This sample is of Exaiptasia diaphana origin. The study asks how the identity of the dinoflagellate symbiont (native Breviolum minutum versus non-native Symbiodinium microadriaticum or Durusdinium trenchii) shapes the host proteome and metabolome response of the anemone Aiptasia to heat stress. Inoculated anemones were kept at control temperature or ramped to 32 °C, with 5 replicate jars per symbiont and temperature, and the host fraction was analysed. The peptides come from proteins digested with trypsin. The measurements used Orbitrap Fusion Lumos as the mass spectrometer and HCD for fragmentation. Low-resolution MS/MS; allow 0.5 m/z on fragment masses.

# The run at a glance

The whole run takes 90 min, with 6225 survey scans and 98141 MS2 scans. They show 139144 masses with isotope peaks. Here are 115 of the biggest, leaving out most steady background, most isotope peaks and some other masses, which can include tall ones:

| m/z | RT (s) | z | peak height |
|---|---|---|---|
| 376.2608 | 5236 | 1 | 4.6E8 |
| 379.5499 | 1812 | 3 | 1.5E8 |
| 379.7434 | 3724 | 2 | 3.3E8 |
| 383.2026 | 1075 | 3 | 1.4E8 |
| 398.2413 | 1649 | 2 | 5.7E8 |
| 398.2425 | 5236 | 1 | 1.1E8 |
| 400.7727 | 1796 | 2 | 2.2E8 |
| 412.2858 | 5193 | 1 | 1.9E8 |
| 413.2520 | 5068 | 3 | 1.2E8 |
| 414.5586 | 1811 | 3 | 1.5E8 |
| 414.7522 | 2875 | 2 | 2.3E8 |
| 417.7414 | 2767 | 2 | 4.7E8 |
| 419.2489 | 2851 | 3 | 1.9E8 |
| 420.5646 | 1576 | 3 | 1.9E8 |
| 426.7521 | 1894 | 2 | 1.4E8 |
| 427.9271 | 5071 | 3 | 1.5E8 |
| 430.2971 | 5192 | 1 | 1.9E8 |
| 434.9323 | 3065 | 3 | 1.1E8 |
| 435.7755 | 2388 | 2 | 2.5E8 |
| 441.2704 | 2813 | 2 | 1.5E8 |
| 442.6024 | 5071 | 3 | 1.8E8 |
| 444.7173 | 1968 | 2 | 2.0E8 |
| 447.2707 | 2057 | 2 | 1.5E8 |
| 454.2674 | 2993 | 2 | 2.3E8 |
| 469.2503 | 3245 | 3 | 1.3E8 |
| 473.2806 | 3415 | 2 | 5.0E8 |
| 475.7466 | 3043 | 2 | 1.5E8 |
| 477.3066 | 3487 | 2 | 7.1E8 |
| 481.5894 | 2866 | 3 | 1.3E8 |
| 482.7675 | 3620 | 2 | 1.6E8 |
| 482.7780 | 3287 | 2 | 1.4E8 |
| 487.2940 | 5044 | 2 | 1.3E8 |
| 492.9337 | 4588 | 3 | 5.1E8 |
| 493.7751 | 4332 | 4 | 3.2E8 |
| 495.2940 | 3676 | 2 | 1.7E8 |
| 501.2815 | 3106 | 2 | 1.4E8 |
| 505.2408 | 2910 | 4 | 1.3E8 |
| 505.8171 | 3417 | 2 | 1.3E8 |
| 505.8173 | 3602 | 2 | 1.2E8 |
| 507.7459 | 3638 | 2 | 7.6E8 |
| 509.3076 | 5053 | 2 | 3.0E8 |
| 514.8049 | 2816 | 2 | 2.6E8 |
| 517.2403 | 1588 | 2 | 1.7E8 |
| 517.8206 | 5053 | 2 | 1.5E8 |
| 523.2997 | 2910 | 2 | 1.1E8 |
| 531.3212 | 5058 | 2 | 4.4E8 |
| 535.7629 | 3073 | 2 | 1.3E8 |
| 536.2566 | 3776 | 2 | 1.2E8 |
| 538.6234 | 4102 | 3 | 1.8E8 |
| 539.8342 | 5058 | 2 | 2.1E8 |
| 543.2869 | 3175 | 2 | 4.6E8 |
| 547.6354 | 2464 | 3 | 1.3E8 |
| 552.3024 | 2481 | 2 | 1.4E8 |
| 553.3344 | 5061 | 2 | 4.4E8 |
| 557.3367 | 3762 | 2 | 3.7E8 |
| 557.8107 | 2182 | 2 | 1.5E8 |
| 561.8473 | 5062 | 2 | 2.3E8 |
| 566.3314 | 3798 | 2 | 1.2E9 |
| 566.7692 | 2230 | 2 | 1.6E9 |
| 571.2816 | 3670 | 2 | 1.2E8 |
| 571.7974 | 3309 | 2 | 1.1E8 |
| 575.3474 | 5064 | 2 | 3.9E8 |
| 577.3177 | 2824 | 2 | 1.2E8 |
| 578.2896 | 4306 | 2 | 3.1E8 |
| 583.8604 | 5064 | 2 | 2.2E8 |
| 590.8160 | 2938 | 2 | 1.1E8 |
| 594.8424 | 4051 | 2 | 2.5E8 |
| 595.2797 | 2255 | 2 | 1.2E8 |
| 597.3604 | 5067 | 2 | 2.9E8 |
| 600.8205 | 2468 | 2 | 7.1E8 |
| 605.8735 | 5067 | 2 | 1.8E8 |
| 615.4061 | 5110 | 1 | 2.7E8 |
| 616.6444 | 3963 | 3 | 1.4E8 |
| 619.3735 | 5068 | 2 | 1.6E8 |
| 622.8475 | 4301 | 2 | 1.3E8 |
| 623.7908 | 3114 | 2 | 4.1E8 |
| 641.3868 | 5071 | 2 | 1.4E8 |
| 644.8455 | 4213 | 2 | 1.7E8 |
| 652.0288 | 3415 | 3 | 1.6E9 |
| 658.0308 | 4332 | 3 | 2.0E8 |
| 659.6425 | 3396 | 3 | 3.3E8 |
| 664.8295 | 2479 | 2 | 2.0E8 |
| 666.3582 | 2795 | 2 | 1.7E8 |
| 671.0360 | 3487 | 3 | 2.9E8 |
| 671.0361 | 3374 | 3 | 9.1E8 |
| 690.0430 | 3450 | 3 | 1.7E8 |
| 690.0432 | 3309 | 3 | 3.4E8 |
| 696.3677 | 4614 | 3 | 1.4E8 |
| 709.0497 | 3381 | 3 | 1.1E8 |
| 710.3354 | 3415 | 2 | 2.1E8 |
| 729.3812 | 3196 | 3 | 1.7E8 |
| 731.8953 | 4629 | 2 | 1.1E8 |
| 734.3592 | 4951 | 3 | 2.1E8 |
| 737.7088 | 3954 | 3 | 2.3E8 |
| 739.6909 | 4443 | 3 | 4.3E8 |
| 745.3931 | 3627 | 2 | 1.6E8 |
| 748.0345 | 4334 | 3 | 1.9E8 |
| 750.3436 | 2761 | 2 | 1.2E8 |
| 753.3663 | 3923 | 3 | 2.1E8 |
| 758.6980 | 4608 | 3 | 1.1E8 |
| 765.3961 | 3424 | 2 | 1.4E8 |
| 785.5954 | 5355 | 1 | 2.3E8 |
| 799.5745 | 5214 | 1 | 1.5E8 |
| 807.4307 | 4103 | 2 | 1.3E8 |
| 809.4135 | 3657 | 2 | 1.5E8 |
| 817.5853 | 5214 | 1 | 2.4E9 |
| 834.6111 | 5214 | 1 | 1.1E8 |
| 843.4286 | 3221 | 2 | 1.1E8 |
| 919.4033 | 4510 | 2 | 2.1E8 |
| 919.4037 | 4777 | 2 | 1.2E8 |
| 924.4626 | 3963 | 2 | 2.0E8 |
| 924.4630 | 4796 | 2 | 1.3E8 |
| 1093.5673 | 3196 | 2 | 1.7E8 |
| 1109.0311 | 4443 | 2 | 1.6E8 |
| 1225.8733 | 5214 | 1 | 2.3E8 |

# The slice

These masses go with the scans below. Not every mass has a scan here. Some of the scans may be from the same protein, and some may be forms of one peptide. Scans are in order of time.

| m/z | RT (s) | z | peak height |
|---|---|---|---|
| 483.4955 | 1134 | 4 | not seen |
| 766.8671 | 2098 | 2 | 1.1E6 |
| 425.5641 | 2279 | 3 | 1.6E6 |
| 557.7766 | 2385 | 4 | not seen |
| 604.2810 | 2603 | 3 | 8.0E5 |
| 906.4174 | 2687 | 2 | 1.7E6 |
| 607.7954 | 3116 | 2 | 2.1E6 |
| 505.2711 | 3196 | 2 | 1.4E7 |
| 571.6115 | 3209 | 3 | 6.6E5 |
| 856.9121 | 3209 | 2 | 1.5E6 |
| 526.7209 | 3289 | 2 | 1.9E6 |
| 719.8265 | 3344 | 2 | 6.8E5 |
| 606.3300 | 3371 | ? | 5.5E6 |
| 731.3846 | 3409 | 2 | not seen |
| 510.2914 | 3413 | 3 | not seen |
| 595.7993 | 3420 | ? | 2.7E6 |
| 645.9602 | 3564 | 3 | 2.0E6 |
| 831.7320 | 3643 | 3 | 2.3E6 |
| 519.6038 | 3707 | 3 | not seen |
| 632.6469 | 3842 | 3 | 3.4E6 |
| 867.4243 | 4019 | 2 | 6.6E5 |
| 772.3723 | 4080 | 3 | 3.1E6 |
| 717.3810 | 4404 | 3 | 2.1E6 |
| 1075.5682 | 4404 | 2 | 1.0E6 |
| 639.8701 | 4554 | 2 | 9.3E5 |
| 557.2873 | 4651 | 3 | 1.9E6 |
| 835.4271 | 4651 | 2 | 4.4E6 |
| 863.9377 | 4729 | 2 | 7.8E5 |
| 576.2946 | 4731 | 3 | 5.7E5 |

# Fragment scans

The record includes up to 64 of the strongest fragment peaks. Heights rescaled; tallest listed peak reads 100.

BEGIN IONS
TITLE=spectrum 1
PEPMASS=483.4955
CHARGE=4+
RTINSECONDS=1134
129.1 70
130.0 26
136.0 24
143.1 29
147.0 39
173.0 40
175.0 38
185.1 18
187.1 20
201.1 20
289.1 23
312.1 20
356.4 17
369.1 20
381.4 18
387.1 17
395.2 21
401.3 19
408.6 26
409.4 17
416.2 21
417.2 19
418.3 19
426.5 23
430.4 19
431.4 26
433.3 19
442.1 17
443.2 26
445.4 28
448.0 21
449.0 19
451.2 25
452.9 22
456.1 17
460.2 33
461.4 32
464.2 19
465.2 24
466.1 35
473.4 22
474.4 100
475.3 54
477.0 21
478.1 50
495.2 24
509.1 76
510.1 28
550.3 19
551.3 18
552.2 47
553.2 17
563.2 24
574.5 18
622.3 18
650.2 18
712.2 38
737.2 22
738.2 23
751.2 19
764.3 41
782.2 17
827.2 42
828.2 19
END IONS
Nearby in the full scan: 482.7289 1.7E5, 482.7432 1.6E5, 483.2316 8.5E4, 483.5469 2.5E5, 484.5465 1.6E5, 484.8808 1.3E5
Peaks accounted for: none
Rank 1: none found

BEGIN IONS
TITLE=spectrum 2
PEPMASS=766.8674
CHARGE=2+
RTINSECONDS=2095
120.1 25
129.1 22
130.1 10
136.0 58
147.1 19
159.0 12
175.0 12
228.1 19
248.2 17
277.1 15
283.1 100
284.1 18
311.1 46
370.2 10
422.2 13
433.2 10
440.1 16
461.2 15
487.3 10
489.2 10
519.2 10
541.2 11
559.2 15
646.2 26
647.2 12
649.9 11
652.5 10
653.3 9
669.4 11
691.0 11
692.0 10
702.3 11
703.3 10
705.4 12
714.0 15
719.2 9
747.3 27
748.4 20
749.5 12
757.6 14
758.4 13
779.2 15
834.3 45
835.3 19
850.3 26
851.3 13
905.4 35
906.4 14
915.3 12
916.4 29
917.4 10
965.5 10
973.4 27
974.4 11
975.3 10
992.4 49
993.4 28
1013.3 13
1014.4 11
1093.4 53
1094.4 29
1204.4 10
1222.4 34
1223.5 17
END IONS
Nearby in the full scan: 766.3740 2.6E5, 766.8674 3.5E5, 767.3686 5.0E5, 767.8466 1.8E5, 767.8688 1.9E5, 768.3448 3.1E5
Peaks accounted for: 147.1 y1, 248.2 y2, 461.2 y4, 646.2 y6, 747.3 y7, 834.3 y8, 905.4 y9, 992.4 y10, 1093.4 y11, 1222.4 y12, 311.1 b2, 440.1 b3, 541.2 b4, 129.1 y1-H2O, 422.2 b3-H2O, 283.1 a2, 120.1 imm(F), 647.2 y6 isotope, 835.3 y8 isotope, 906.4 y9 isotope, 993.4 y10 isotope, 1094.4 y11 isotope, 1223.5 y12 isotope
Rank 1: YFETSASTGQNVTK
Confidence: 0.99
From: small monomeric GTPase (A0A913X580)

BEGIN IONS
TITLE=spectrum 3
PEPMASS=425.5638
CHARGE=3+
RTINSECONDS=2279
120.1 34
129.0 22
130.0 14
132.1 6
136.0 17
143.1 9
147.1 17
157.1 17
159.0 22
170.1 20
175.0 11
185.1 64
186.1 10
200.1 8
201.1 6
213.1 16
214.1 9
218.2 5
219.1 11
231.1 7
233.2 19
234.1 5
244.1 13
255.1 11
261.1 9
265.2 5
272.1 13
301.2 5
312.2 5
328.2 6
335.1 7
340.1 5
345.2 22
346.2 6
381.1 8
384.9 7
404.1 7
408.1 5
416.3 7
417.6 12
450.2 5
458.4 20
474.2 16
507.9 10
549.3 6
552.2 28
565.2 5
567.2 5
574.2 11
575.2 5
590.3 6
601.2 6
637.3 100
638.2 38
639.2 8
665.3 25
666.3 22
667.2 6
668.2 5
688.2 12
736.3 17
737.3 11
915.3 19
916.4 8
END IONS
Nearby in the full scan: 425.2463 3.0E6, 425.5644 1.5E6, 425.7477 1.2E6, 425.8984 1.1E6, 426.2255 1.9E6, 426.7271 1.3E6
Peaks accounted for: 147.1 y1, 175.0 y3 2+, 601.2 y5, 301.2 y5 2+, 688.2 y6, 915.3 y9, 458.4 y9 2+, 507.9 y10 2+, 261.1 b2, 474.2 b5, 129.0 y1-H2O, 231.1 y2-NH3, 233.2 a2, 120.1 imm(F), 916.4 y9 isotope
Rank 1: LFVGGLSHDTTK
Confidence: 0.99
From: RRM domain-containing protein (A0A913YWC9)

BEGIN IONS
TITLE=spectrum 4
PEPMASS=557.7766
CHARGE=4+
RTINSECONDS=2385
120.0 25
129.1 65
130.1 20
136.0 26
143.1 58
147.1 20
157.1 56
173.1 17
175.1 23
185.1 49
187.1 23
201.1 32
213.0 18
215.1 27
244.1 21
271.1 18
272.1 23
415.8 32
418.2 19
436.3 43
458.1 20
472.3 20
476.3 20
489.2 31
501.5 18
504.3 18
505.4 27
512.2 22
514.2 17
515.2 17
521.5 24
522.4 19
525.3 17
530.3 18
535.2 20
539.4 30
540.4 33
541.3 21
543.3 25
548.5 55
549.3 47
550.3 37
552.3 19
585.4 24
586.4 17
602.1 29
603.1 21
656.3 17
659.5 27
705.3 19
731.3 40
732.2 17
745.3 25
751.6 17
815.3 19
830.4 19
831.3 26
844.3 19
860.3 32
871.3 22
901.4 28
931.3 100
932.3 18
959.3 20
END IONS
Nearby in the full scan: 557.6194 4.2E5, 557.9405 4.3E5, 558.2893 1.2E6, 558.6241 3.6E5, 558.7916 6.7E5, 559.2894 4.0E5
Peaks accounted for: 147.1 y1, 539.4 y4, 525.3 y9 2+, 540.4 b5, 959.3 b18 2+, 129.1 y1-H2O, 213.0 b4 2+ or y3 2+, 136.0 imm(Y)
Rank 1: HGMVN(deam)GDRRGPPSKPTNDYK via the M+1 peak
Confidence: 0.80
Close rivals: HGMVNGDRRGPPSKPTNDYK via the M+2 peak, 0.10
From: Coronin (A0A913Y0U1)

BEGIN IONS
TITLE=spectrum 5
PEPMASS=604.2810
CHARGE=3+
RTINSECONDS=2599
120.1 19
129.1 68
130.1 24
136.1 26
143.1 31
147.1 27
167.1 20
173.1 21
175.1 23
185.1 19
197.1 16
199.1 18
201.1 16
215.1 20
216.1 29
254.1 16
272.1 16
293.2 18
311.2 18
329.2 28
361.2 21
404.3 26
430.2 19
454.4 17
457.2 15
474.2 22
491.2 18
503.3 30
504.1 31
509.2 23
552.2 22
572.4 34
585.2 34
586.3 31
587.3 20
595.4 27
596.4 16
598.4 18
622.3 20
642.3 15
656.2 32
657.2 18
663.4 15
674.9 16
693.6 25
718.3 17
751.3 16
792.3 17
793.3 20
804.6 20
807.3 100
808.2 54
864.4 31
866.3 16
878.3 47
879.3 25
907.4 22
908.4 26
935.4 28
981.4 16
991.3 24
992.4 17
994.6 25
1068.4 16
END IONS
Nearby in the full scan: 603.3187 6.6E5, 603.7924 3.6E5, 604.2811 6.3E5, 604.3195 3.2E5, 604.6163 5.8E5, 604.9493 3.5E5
Peaks accounted for: 147.1 y1, 509.2 y4, 622.3 y5, 866.3 y7, 981.4 y8, 1068.4 y9, 457.2 b3, 585.2 b4, 293.2 b4 2+, 656.2 b5, 595.4 b10 2+, 129.1 y1-H2O, 167.1 a1, 491.2 y8 2+ or y4-H2O, 751.3 y6 or y13 2+, 598.4 parent-H2O 3+, 120.1 imm(F), 657.2 b5 isotope
Rank 1: (cam)-HDFQASSDDELSFKK
Confidence: 0.40
Close rivals: H(cam)DFQASSDDELSFKK, 0.20; HD(cam)FQASSDDELSFKK, 0.10
From: Growth factor receptor-bound protein 2 (A0A913XAE1), if the peptide is right

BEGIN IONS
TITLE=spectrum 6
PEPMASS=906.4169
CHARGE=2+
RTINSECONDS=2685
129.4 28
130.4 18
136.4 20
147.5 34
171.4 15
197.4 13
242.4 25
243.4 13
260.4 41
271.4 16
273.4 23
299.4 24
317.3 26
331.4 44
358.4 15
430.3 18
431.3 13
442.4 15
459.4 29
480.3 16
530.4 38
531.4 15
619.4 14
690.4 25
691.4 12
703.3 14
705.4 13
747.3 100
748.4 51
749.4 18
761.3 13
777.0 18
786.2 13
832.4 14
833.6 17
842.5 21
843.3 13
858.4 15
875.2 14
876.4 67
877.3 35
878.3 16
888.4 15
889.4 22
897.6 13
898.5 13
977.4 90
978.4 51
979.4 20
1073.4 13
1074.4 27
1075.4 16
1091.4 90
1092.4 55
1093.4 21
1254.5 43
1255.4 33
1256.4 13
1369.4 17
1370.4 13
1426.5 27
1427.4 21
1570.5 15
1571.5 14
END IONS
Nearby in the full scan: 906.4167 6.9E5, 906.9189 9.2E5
Peaks accounted for: 147.5 y1, 260.4 y2, 331.4 y3, 459.4 y4, 530.4 y5, 690.4 y6, 747.3 y7, 876.4 y8, 977.4 y9, 1091.4 y10, 1254.5 y11, 1369.4 y12, 1426.5 y13, 1570.5 y15, 786.2 y15 2+, 842.5 y16 2+, 299.4 b4, 442.4 y4-NH3, 703.3 b8-H2O, 271.4 a4, 358.4 a5, 242.4 b3 or y2-H2O, 897.6 parent-H2O 2+, 531.4 y5 isotope, 691.4 y6 isotope, 748.4 y7 isotope, 877.3 y8 isotope, 978.4 y9 isotope, 1092.4 y10 isotope, 1255.4 y11 isotope, 1370.4 y12 isotope, 1427.4 y13 isotope, 1571.5 y15 isotope
Rank 1: GAIGSGDYNTEGC(cam)AQALK
Confidence: 0.99
From: Tetraspanin (A0A913Y1N2)

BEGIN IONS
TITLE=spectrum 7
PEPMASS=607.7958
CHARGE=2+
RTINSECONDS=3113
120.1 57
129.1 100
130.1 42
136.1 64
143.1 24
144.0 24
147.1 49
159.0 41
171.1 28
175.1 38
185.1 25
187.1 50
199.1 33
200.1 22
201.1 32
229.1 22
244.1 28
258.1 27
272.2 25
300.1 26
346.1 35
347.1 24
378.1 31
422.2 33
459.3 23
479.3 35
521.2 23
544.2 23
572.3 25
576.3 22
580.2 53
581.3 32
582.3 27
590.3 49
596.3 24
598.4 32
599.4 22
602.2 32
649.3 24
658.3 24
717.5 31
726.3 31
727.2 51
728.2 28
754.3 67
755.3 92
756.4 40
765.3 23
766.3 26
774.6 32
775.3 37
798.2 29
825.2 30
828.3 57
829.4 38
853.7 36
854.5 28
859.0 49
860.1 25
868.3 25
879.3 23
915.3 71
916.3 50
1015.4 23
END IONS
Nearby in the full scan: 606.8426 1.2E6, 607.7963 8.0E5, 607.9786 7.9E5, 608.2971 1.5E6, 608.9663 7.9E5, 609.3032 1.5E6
Peaks accounted for: 175.1 y1, 580.2 y4, 727.2 y5, 828.3 y6, 915.3 y7, 572.3 y9 2+, 187.1 b2, 300.1 b3, 798.2 b7, 159.0 a2, 272.2 a3 or y2-NH3, 120.1 imm(F), 136.1 imm(Y), 728.2 y5 isotope, 829.4 y6 isotope, 916.3 y7 isotope
Rank 1: ADLSTFYQNR
Confidence: 0.99
From: Mitochondrial import receptor subunit TOM70 (A0A913XK74)

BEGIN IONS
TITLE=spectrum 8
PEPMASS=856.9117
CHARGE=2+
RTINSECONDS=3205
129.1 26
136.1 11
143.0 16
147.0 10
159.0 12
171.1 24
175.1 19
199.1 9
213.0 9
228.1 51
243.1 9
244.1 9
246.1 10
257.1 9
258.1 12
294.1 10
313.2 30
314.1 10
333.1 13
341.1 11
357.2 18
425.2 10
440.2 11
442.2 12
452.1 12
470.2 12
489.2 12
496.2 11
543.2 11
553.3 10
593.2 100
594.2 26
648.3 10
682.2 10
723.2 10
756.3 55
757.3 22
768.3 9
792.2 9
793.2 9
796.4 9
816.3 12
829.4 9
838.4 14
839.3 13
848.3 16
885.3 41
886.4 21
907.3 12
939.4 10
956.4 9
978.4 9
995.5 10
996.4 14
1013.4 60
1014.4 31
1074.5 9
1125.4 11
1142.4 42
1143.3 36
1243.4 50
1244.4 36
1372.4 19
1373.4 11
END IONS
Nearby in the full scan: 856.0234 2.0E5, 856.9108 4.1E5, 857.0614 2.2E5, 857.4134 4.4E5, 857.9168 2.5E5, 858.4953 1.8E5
Peaks accounted for: 175.1 y1, 246.1 y2, 333.1 y3, 496.2 y4, 593.2 y5, 756.3 y6, 885.3 y7, 1013.4 y8, 1142.4 y9, 1243.4 y10, 1372.4 y11, 171.1 b2, 228.1 b3, 341.1 b4, 470.2 b5, 1125.4 y9-NH3, 452.1 b5-H2O, 553.3 b6-H2O, 682.2 b7-H2O, 939.4 b9-H2O, 143.0 a2, 313.2 a4, 442.2 a5, 543.2 a6, 136.1 imm(Y), 594.2 y5 isotope, 757.3 y6 isotope, 886.4 y7 isotope, 1014.4 y8 isotope, 1143.3 y9 isotope, 1244.4 y10 isotope, 1373.4 y11 isotope
Rank 1: LGGLETEQEYPYSAR
Confidence: 0.99
From: Uncharacterized protein (A0A913X0J2)

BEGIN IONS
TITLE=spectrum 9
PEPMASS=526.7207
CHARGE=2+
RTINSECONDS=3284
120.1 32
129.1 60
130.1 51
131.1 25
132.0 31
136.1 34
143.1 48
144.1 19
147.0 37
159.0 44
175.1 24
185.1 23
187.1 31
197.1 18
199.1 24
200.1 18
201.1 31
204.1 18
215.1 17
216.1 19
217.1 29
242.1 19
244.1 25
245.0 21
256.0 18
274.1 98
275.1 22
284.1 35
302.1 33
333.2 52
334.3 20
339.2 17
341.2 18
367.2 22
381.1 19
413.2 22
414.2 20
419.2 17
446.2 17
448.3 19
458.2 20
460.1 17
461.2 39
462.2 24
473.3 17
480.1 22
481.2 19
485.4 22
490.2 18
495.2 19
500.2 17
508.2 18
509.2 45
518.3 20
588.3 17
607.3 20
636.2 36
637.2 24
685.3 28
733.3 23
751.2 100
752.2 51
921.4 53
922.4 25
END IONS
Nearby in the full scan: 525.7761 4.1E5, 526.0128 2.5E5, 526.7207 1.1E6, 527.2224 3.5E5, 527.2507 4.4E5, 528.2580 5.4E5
Peaks accounted for: 147.0 y1, 333.2 y2, 448.3 y3, 636.2 y5, 751.2 y6, 302.1 b2, 129.1 y1-H2O, 733.3 y6-H2O, 284.1 b2-H2O, 500.2 b4-H2O, 274.1 a2, 490.2 a4, 159.0 imm(W), 752.2 y6 isotope
Rank 1: DWDTSDWK
Confidence: 0.95
From: Tetraspanin (A0A913Y1N2)

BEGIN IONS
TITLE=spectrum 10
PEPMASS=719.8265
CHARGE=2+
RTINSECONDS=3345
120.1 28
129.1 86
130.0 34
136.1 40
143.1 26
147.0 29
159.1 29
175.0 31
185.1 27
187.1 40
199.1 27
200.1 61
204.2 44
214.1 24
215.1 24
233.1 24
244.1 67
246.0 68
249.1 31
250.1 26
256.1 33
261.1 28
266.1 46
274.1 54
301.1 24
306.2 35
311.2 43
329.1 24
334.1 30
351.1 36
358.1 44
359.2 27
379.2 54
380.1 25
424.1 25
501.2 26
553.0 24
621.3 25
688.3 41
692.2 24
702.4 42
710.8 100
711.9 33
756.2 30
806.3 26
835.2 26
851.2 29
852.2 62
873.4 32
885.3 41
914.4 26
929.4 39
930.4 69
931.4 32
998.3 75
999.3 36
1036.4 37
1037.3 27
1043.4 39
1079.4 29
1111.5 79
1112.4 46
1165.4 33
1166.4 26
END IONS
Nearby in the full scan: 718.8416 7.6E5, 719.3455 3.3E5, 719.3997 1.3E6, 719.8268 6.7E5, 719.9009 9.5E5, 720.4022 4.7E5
Peaks accounted for: 147.0 y1, 244.1 y2, 358.1 y3, 688.3 y6, 835.2 y7, 1036.4 y9, 1165.4 y10, 274.1 b2, 129.1 y1-H2O, 246.0 a2, 710.8 parent-H2O 2+, 120.1 imm(F), 159.1 imm(W), 1037.3 y9 isotope, 1166.4 y10 isotope
Rank 1: SWESNFC(cam)AVNPK
Confidence: 0.99
From: Coronin (A0A913Y0U1)

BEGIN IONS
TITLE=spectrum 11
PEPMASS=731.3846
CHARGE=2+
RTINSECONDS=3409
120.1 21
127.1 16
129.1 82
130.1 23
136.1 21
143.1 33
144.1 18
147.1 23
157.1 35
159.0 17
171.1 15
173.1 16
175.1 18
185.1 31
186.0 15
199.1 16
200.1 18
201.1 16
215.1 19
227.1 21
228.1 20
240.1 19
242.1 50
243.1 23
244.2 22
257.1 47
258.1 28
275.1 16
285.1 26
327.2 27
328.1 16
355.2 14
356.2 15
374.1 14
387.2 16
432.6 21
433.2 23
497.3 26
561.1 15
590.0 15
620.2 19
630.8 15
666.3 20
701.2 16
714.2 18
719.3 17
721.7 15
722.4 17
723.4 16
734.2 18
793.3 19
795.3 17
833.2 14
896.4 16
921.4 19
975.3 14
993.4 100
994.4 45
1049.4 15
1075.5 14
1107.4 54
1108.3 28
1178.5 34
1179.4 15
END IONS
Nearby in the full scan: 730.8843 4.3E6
Peaks accounted for: 147.1 y1, 275.1 y2, 374.1 y3, 666.3 y5, 795.3 y6, 896.4 y7, 993.4 y8, 497.3 y8 2+, 1107.4 y9, 185.1 b2, 242.1 b3, 355.2 b4, 129.1 y1-H2O, 257.1 y2-H2O, 356.2 y3-H2O, 157.1 a2, 327.2 a4, 722.4 parent-H2O 2+, 136.1 imm(Y), 994.4 y8 isotope, 1108.3 y9 isotope
Rank 1: ALGINPTEYEVQK
Confidence: 0.99
From: EF-hand domain-containing protein (A0A913X8R3)

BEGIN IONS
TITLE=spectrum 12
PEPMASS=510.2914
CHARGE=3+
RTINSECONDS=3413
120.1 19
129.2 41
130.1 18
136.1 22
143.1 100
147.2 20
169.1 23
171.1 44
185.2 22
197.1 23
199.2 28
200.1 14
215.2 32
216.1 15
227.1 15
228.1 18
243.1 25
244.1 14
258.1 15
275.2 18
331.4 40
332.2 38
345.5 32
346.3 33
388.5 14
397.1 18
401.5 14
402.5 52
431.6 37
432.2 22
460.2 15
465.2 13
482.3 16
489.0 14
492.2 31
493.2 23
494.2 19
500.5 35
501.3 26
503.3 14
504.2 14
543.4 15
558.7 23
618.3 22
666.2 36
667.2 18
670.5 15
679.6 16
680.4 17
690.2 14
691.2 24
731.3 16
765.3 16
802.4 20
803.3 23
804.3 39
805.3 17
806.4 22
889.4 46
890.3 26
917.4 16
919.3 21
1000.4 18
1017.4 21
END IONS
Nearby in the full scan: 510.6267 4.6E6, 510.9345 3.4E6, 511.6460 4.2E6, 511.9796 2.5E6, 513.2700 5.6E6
Peaks accounted for: 147.2 y1, 275.2 y2, 503.3 y4, 618.3 y5, 731.3 y6, 802.4 y7, 889.4 y8, 1017.4 y9, 558.7 y10 2+, 171.1 b2, 129.2 y1-H2O, 143.1 a2, 890.3 y8 isotope
Rank 1: AVELVQSAIDLDKK
Confidence: 0.99
From: Mitochondrial import receptor subunit TOM70 (A0A913XK74)

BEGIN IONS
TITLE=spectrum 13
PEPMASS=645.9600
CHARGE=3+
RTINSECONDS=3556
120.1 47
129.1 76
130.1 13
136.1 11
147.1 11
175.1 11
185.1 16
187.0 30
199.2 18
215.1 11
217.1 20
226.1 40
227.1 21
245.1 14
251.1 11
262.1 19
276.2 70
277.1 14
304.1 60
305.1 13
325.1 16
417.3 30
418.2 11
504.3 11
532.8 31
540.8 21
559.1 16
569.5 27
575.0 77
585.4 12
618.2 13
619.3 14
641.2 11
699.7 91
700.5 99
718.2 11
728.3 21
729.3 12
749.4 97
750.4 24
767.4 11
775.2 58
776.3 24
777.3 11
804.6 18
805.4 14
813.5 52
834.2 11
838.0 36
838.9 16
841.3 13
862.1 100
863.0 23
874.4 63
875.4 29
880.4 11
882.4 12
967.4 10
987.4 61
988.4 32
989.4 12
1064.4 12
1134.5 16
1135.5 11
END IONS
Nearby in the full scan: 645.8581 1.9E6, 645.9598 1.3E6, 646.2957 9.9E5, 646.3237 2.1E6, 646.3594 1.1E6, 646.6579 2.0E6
Peaks accounted for: 147.1 y1, 641.2 y5, 728.3 y6, 841.3 y7, 838.0 y14 2+, 559.1 y14 3+, 262.1 b2, 129.1 y1-H2O, 618.2 b5-NH3, 120.1 imm(F), 729.3 y6 isotope
Rank 1: FNPEFEDSELSEVEHK
Confidence: 0.80
From: Nucleoplasmin-like protein ANO39 (A0A913X038), if the peptide is right

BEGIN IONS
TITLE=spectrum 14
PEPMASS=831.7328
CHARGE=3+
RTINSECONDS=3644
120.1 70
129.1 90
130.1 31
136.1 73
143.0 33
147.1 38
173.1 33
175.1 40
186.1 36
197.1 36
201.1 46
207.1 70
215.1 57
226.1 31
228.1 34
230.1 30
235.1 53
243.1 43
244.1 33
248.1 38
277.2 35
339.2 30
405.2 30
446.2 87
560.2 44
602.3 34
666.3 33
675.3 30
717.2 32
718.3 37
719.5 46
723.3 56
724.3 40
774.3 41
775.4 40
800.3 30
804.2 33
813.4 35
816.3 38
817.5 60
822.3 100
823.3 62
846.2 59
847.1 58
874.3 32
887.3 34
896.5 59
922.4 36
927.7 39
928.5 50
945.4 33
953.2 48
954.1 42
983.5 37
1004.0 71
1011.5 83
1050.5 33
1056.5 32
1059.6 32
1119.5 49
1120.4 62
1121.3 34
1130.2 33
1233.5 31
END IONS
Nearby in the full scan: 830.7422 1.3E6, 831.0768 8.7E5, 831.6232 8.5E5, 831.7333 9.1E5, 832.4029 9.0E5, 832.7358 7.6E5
Peaks accounted for: 147.1 y1, 248.1 y2, 446.2 y4, 560.2 y5, 723.3 y6, 822.3 y7, 1056.5 y18 2+, 1130.2 y19 2+, 235.1 b2, 129.1 y1-H2O, 207.1 a2, 120.1 imm(F), 136.1 imm(Y), 823.3 y7 isotope
Rank 1: AYFEQYGPVKDC(cam)NVVYNPTTK
Confidence: 0.99
From: RRM domain-containing protein (A0A913YWC9)

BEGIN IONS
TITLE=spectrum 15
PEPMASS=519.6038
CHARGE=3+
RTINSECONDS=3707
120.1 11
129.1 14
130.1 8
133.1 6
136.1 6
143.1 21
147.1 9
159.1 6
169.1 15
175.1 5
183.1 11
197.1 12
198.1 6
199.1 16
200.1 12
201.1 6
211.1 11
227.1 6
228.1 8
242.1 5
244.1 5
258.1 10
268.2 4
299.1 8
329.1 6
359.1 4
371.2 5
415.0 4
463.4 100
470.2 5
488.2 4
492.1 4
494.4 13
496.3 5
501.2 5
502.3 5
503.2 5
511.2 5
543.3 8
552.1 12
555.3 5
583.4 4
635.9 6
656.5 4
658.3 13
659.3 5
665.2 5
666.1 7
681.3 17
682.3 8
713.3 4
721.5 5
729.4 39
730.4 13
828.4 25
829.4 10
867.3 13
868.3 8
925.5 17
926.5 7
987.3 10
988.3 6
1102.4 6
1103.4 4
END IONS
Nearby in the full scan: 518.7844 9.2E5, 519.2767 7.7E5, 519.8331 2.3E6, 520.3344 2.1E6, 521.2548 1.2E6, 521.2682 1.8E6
Peaks accounted for: 147.1 y1, 496.3 y3, 987.3 y7, 494.4 y7 2+, 1102.4 y8, 552.1 y8 2+, 227.1 b2, 129.1 y1-H2O, 199.1 a2, 136.1 imm(Y), 159.1 imm(W), 988.3 y7 isotope, 1103.4 y8 isotope
Rank 1: ILNIDPEHQWYK via the M+1 peak
Confidence: 0.99
From: Growth factor receptor-bound protein 2 (A0A913XAE1)

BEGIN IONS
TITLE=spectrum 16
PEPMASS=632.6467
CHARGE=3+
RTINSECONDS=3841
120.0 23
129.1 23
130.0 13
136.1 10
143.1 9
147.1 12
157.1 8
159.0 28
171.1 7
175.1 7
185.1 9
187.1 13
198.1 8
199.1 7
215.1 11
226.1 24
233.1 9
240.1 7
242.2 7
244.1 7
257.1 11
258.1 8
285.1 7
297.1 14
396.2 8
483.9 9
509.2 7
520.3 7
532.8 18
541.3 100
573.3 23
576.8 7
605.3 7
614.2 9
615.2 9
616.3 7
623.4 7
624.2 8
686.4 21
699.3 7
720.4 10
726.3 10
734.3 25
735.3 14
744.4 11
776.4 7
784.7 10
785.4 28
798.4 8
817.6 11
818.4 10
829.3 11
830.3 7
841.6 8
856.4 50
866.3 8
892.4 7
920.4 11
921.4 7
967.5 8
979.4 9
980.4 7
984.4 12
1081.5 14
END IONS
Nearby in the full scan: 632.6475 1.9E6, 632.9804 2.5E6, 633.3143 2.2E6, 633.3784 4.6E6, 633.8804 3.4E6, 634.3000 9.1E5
Peaks accounted for: 147.1 y1, 734.3 y6, 920.4 y7, 720.4 y11 2+, 841.6 y13 2+, 892.4 y14 2+, 215.1 b2, 829.3 b7, 129.1 y1-H2O, 257.1 y2-H2O, 866.3 b14-H2O 2+, 187.1 a2, 120.0 imm(F), 159.0 imm(W), 735.3 y6 isotope, 830.3 b7 isotope, 921.4 y7 isotope
Rank 1: (ac)-ATLEKEDFWGC(cam)ELKK
Confidence: 0.99
From: Nucleoplasmin-like protein ANO39 (A0A913X038)

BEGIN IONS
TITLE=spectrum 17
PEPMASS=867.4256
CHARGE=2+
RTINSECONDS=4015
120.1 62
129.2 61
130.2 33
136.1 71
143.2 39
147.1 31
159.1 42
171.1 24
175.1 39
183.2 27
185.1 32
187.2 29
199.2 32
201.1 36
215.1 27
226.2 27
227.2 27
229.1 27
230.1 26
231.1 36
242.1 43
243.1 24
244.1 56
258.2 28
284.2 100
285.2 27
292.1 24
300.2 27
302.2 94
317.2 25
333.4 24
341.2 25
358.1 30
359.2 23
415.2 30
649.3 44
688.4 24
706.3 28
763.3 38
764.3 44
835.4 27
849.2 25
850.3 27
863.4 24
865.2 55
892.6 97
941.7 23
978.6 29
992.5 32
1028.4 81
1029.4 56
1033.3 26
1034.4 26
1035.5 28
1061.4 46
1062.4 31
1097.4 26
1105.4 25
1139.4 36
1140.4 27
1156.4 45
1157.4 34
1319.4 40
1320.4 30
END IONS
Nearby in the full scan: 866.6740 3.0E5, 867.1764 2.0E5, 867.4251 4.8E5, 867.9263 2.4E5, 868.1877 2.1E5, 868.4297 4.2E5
Peaks accounted for: 147.1 y1, 244.1 y2, 358.1 y3, 649.3 y6, 764.3 y7, 865.2 y8, 1028.4 y9, 1156.4 y10, 1319.4 y11, 302.2 b3, 415.2 b4, 706.3 b6, 226.2 y2-H2O, 227.2 y2-NH3, 341.2 y3-NH3, 171.1 b2-H2O, 688.4 b6-H2O, 120.1 imm(F), 136.1 imm(Y), 1029.4 y9 isotope, 1157.4 y10 isotope, 1320.4 y11 isotope
Rank 1: TSILYQYTDGSFNPK
Confidence: 0.99
From: small monomeric GTPase (A0A913X580)

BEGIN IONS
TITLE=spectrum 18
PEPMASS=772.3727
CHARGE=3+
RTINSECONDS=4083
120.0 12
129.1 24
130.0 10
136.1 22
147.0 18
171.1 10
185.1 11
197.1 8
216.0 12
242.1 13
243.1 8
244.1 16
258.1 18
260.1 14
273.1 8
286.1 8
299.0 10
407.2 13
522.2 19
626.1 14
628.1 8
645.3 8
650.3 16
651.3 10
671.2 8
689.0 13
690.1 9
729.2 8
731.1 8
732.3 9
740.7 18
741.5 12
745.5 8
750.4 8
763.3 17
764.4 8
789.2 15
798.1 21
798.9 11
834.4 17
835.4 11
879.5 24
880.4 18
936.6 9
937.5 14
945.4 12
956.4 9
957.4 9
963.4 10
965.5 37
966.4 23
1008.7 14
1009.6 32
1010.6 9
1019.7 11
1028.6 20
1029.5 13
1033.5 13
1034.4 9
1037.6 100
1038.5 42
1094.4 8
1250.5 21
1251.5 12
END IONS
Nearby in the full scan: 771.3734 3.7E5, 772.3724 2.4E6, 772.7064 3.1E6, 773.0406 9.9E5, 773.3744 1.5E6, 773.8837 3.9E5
Against scan 6, this peptide measures about 503.28 Da heavier. The peaks in common include that scan's b4, y1 and y2. Moved by the same mass, divided by the ion's charge: scan 6's y3 to 834.4 (y7 here), y5 to 1033.5 (y9 here), y7 to 1250.5 (y11 here), y15 2+ to 1037.6 (y19 2+ here).
Peaks accounted for: 147.0 y1, 260.1 y2, 407.2 y3, 522.2 y4, 650.3 y5, 763.3 y6, 834.4 y7, 1033.5 y9, 1250.5 y11, 740.7 y13 2+, 798.1 y14 2+, 879.5 y15 2+, 965.5 y17 2+, 1037.6 y19 2+, 299.0 b4, 945.4 y8-NH3, 129.1 b2 or y1-H2O, 242.1 b3 or y2-H2O, 1028.6 b20 2+ or y19-H2O 2+, 1094.4 y20 2+ or a12, 120.0 imm(F), 136.1 imm(Y), 764.4 y6 isotope, 835.4 y7 isotope, 1034.4 y9 isotope, 1251.5 y11 isotope
Rank 1: GAIGSGDYNTEGC(cam)AQALKDFIK
Confidence: 0.99
From: Tetraspanin (A0A913Y1N2)

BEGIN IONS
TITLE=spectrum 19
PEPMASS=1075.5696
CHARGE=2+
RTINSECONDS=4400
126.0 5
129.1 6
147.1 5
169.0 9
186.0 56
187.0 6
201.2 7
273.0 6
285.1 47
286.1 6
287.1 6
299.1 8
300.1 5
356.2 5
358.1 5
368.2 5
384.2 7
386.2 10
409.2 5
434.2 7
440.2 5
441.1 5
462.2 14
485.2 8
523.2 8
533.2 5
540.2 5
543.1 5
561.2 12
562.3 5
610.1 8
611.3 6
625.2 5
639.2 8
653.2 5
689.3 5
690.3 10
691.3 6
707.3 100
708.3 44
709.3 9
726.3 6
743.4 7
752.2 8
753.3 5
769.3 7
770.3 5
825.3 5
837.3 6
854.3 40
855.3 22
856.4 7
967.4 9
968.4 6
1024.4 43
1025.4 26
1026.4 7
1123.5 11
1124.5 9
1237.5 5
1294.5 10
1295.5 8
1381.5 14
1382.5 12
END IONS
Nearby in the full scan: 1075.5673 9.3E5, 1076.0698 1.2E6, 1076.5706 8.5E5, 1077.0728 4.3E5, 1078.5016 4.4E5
Peaks accounted for: 147.1 y1, 409.2 y3, 523.2 y4, 610.1 y5, 707.3 y6, 854.3 y7, 967.4 y8, 1024.4 y9, 1123.5 y10, 1237.5 y11, 1294.5 y12, 1381.5 y13, 186.0 b2, 285.1 b3, 384.2 b4, 485.2 b5, 769.3 b8, 856.4 b9, 129.1 y1-H2O, 689.3 y6-H2O, 690.3 y6-NH3, 837.3 y7-NH3, 169.0 b2-NH3, 639.2 b7-NH3, 752.2 b8-NH3, 356.2 a4, 708.3 y6 isotope, 753.3 b8-NH3 isotope, 855.3 y7 isotope, 968.4 y8 isotope, 1025.4 y9 isotope, 1124.5 y10 isotope, 1295.5 y12 isotope, 1382.5 y13 isotope
Rank 1: GQVVTGNLSGNVGLFPSNYVK
Confidence: 0.99
From: Growth factor receptor-bound protein 2 (A0A913XAE1)

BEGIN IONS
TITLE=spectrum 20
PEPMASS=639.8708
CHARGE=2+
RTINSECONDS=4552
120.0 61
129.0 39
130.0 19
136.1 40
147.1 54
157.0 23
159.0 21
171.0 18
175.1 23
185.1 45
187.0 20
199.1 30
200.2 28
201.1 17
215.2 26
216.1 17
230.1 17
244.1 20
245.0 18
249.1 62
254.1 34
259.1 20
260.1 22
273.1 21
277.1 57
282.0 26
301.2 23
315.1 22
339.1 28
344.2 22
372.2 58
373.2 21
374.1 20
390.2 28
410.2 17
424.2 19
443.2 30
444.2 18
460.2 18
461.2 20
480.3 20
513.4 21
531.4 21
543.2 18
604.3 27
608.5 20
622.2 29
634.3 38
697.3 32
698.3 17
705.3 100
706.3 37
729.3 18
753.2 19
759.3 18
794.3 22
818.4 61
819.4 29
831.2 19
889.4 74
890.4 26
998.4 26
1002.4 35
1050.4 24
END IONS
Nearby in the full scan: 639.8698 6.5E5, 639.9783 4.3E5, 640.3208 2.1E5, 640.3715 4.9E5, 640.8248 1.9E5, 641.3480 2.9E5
Peaks accounted for: 147.1 y1, 260.1 y2, 460.2 y4, 634.3 y6, 705.3 y7, 818.4 y8, 889.4 y9, 1002.4 y10, 277.1 b2, 390.2 b3, 461.2 b4, 129.0 y1-H2O, 259.1 b2-H2O, 372.2 b3-H2O, 249.1 a2, 443.2 b4-H2O or y4-NH3, 120.0 imm(F), 706.3 y7 isotope, 890.4 y9 isotope
Rank 1: EFLAIASSSLLK
Confidence: 0.99
From: Nck-associated protein 1 (A0A913XG59)

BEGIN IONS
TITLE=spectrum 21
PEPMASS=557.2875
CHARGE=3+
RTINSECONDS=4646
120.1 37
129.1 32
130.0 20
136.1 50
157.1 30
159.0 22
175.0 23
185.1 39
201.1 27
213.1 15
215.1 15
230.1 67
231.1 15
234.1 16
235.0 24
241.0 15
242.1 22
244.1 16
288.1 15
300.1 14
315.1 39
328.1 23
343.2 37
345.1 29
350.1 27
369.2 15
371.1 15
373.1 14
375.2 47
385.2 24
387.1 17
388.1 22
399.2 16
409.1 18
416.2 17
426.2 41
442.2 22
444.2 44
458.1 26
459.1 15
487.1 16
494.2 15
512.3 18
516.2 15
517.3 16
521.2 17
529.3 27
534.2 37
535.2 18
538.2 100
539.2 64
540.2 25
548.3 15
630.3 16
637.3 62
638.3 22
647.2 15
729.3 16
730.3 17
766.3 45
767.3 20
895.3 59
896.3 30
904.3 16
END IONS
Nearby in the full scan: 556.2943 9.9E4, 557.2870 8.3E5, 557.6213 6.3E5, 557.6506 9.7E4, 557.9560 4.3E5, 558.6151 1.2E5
Peaks accounted for: 175.0 y1, 288.1 y2, 375.2 y3, 538.2 y4, 637.3 y5, 766.3 y6, 895.3 y7, 512.3 y8 2+, 185.1 b2, 534.2 b5, 647.2 b6, 388.1 b7 2+, 904.3 b8, 517.3 b9 2+, 521.2 y4-NH3, 516.2 b5-H2O, 157.1 a2 or y1-H2O, 136.1 imm(Y), 535.2 b5 isotope, 638.3 y5 isotope, 767.3 y6 isotope, 896.3 y7 isotope
Rank 1: IAYADLQEEVYSLR
Confidence: 0.99
From: Coronin (A0A913Y0U1)

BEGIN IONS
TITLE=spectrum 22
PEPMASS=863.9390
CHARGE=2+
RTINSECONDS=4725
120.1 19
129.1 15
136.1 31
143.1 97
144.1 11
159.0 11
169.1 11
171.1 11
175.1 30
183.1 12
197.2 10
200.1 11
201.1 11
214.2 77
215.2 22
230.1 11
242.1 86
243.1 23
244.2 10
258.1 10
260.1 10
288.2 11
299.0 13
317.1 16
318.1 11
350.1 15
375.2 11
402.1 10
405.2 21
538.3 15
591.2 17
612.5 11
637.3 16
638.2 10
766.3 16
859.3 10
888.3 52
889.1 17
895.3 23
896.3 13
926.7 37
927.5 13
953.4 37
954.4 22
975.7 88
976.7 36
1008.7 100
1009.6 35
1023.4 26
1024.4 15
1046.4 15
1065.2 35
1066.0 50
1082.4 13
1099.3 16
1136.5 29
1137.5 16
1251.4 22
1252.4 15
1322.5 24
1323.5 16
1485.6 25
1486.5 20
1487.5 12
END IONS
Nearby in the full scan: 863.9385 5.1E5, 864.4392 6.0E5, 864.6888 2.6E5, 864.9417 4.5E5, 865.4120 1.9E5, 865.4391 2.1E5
Compared with scan 21, this peptide measures about 57.02 Da heavier. Shared peaks include scan 21's y1, y2, y3, y4, y5, y6 and y7. Moved by the same mass: that scan's b2 to 242.1, b5 to 591.2.
Peaks accounted for: 175.1 y1, 288.2 y2, 375.2 y3, 538.3 y4, 637.3 y5, 766.3 y6, 895.3 y7, 1023.4 y8, 1136.5 y9, 1251.4 y10, 1322.5 y11, 1485.6 y12, 171.1 b1, 242.1 b2, 405.2 b3, 591.2 b5, 143.1 a1, 214.2 a2, 136.1 imm(Y), 896.3 y7 isotope, 1024.4 y8 isotope, 1137.5 y9 isotope, 1252.4 y10 isotope, 1323.5 y11 isotope, 1486.5 y12 isotope
Rank 1: (cam)-IAYADLQEEVYSLR
Confidence: 0.85
From: Coronin (A0A913Y0U1)

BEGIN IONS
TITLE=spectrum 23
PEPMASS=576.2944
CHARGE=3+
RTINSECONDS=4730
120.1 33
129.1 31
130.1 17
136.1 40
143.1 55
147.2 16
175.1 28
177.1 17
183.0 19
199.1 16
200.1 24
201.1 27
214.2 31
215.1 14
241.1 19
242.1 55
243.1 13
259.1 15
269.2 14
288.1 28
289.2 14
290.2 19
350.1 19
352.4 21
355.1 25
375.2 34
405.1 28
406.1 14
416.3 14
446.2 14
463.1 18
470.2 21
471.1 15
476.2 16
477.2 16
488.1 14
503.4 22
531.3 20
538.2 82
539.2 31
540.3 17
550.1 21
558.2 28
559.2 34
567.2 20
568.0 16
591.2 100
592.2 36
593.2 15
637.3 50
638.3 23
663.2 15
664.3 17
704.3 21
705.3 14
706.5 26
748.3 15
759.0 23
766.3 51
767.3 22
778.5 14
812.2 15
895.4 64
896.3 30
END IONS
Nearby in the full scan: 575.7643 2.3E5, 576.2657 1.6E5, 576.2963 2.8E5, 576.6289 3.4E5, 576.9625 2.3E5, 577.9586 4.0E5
The same neutral mass as scan 22, at another charge and at about the same time. The peaks in common include scan 22's b5, y1, y2, y3, y4, y5, y6 and y7.
Peaks accounted for: 175.1 y1, 288.1 y2, 375.2 y3, 538.2 y4, 637.3 y5, 766.3 y6, 895.4 y7, 242.1 b2, 405.1 b3, 476.2 b4, 591.2 b5, 704.3 b6, 748.3 y6-H2O, 143.1 a1, 214.2 a2, 136.1 imm(Y), 539.2 y4 isotope, 592.2 b5 isotope, 638.3 y5 isotope, 767.3 y6 isotope, 896.3 y7 isotope
Rank 1: (cam)-IAYADLQEEVYSLR
Confidence: 0.85
From: Coronin (A0A913Y0U1)

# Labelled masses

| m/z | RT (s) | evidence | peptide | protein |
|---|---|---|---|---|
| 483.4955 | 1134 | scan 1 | not assigned | - |
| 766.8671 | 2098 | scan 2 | YFETSASTGQNVTK | small monomeric GTPase (A0A913X580) |
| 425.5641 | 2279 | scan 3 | LFVGGLSHDTTK | RRM domain-containing protein (A0A913YWC9) |
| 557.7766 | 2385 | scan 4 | HGMVN(deam)GDRRGPPSKPTNDYK via the M+1 peak (uncertain) | Coronin (A0A913Y0U1) |
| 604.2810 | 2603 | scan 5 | (cam)-HDFQASSDDELSFKK (only a guess) | Growth factor receptor-bound protein 2 (A0A913XAE1), if the peptide is right |
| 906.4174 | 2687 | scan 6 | GAIGSGDYNTEGC(cam)AQALK | Tetraspanin (A0A913Y1N2) |
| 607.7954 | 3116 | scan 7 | ADLSTFYQNR | Mitochondrial import receptor subunit TOM70 (A0A913XK74) |
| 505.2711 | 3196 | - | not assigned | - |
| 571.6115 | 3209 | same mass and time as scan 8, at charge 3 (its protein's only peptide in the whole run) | LGGLETEQEYPYSAR | Uncharacterized protein (A0A913X0J2) (rests on one peptide) |
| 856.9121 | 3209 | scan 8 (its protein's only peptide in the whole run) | LGGLETEQEYPYSAR | Uncharacterized protein (A0A913X0J2) (rests on one peptide) |
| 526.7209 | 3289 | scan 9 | DWDTSDWK | Tetraspanin (A0A913Y1N2) |
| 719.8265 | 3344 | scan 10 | SWESNFC(cam)AVNPK | Coronin (A0A913Y0U1) |
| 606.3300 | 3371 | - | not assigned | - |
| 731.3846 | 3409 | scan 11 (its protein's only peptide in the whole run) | ALGINPTEYEVQK | EF-hand domain-containing protein (A0A913X8R3) (rests on one peptide) |
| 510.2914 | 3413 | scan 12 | AVELVQSAIDLDKK | Mitochondrial import receptor subunit TOM70 (A0A913XK74) |
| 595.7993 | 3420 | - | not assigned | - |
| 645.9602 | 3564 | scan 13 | FNPEFEDSELSEVEHK (uncertain) | Nucleoplasmin-like protein ANO39 (A0A913X038), if the peptide is right |
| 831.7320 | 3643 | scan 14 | AYFEQYGPVKDC(cam)NVVYNPTTK | RRM domain-containing protein (A0A913YWC9) |
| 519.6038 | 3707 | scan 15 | ILNIDPEHQWYK via the M+1 peak | Growth factor receptor-bound protein 2 (A0A913XAE1) |
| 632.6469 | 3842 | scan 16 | (ac)-ATLEKEDFWGC(cam)ELKK | Nucleoplasmin-like protein ANO39 (A0A913X038) |
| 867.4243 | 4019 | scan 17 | TSILYQYTDGSFNPK | small monomeric GTPase (A0A913X580) |
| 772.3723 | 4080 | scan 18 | GAIGSGDYNTEGC(cam)AQALKDFIK | Tetraspanin (A0A913Y1N2) |
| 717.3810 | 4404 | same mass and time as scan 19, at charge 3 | GQVVTGNLSGNVGLFPSNYVK | Growth factor receptor-bound protein 2 (A0A913XAE1) |
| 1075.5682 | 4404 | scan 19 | GQVVTGNLSGNVGLFPSNYVK | Growth factor receptor-bound protein 2 (A0A913XAE1) |
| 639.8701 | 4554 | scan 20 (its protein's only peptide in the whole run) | EFLAIASSSLLK | Nck-associated protein 1 (A0A913XG59) (rests on one peptide) |
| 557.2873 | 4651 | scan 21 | IAYADLQEEVYSLR | Coronin (A0A913Y0U1) |
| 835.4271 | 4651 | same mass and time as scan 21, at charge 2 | IAYADLQEEVYSLR | Coronin (A0A913Y0U1) |
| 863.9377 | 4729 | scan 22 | (cam)-IAYADLQEEVYSLR | Coronin (A0A913Y0U1) |
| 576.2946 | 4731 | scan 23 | (cam)-IAYADLQEEVYSLR | Coronin (A0A913Y0U1) |

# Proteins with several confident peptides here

- Scans 2 and 17: 2 peptides of small monomeric GTPase (A0A913X580). These scans cover residues 25-39 and 162-175 of its 228 residues.
- Scans 3 and 14: 2 peptides of RRM domain-containing protein (A0A913YWC9). These scans cover residues 12-23 and 28-48 of its 283 residues.
- Scans 4, 10, 21, 22 and 23: 3 peptides of Coronin (A0A913Y0U1). These scans cover residues 37-48, 436-455 and 464-477 of its 500 residues.
- Scans 6, 9 and 18: 3 peptides of Tetraspanin (A0A913Y1N2). These scans cover residues 155-162 and 185-206 of its 242 residues.
- Scans 7 and 12: 2 peptides of Mitochondrial import receptor subunit TOM70 (A0A913XK74). These scans cover residues 114-123 and 487-500 of its 567 residues.
- Scans 15 and 19: 2 peptides of Growth factor receptor-bound protein 2 (A0A913XAE1). These scans cover residues 27-38 and 200-220 of its 223 residues. Scan 5 may belong here too.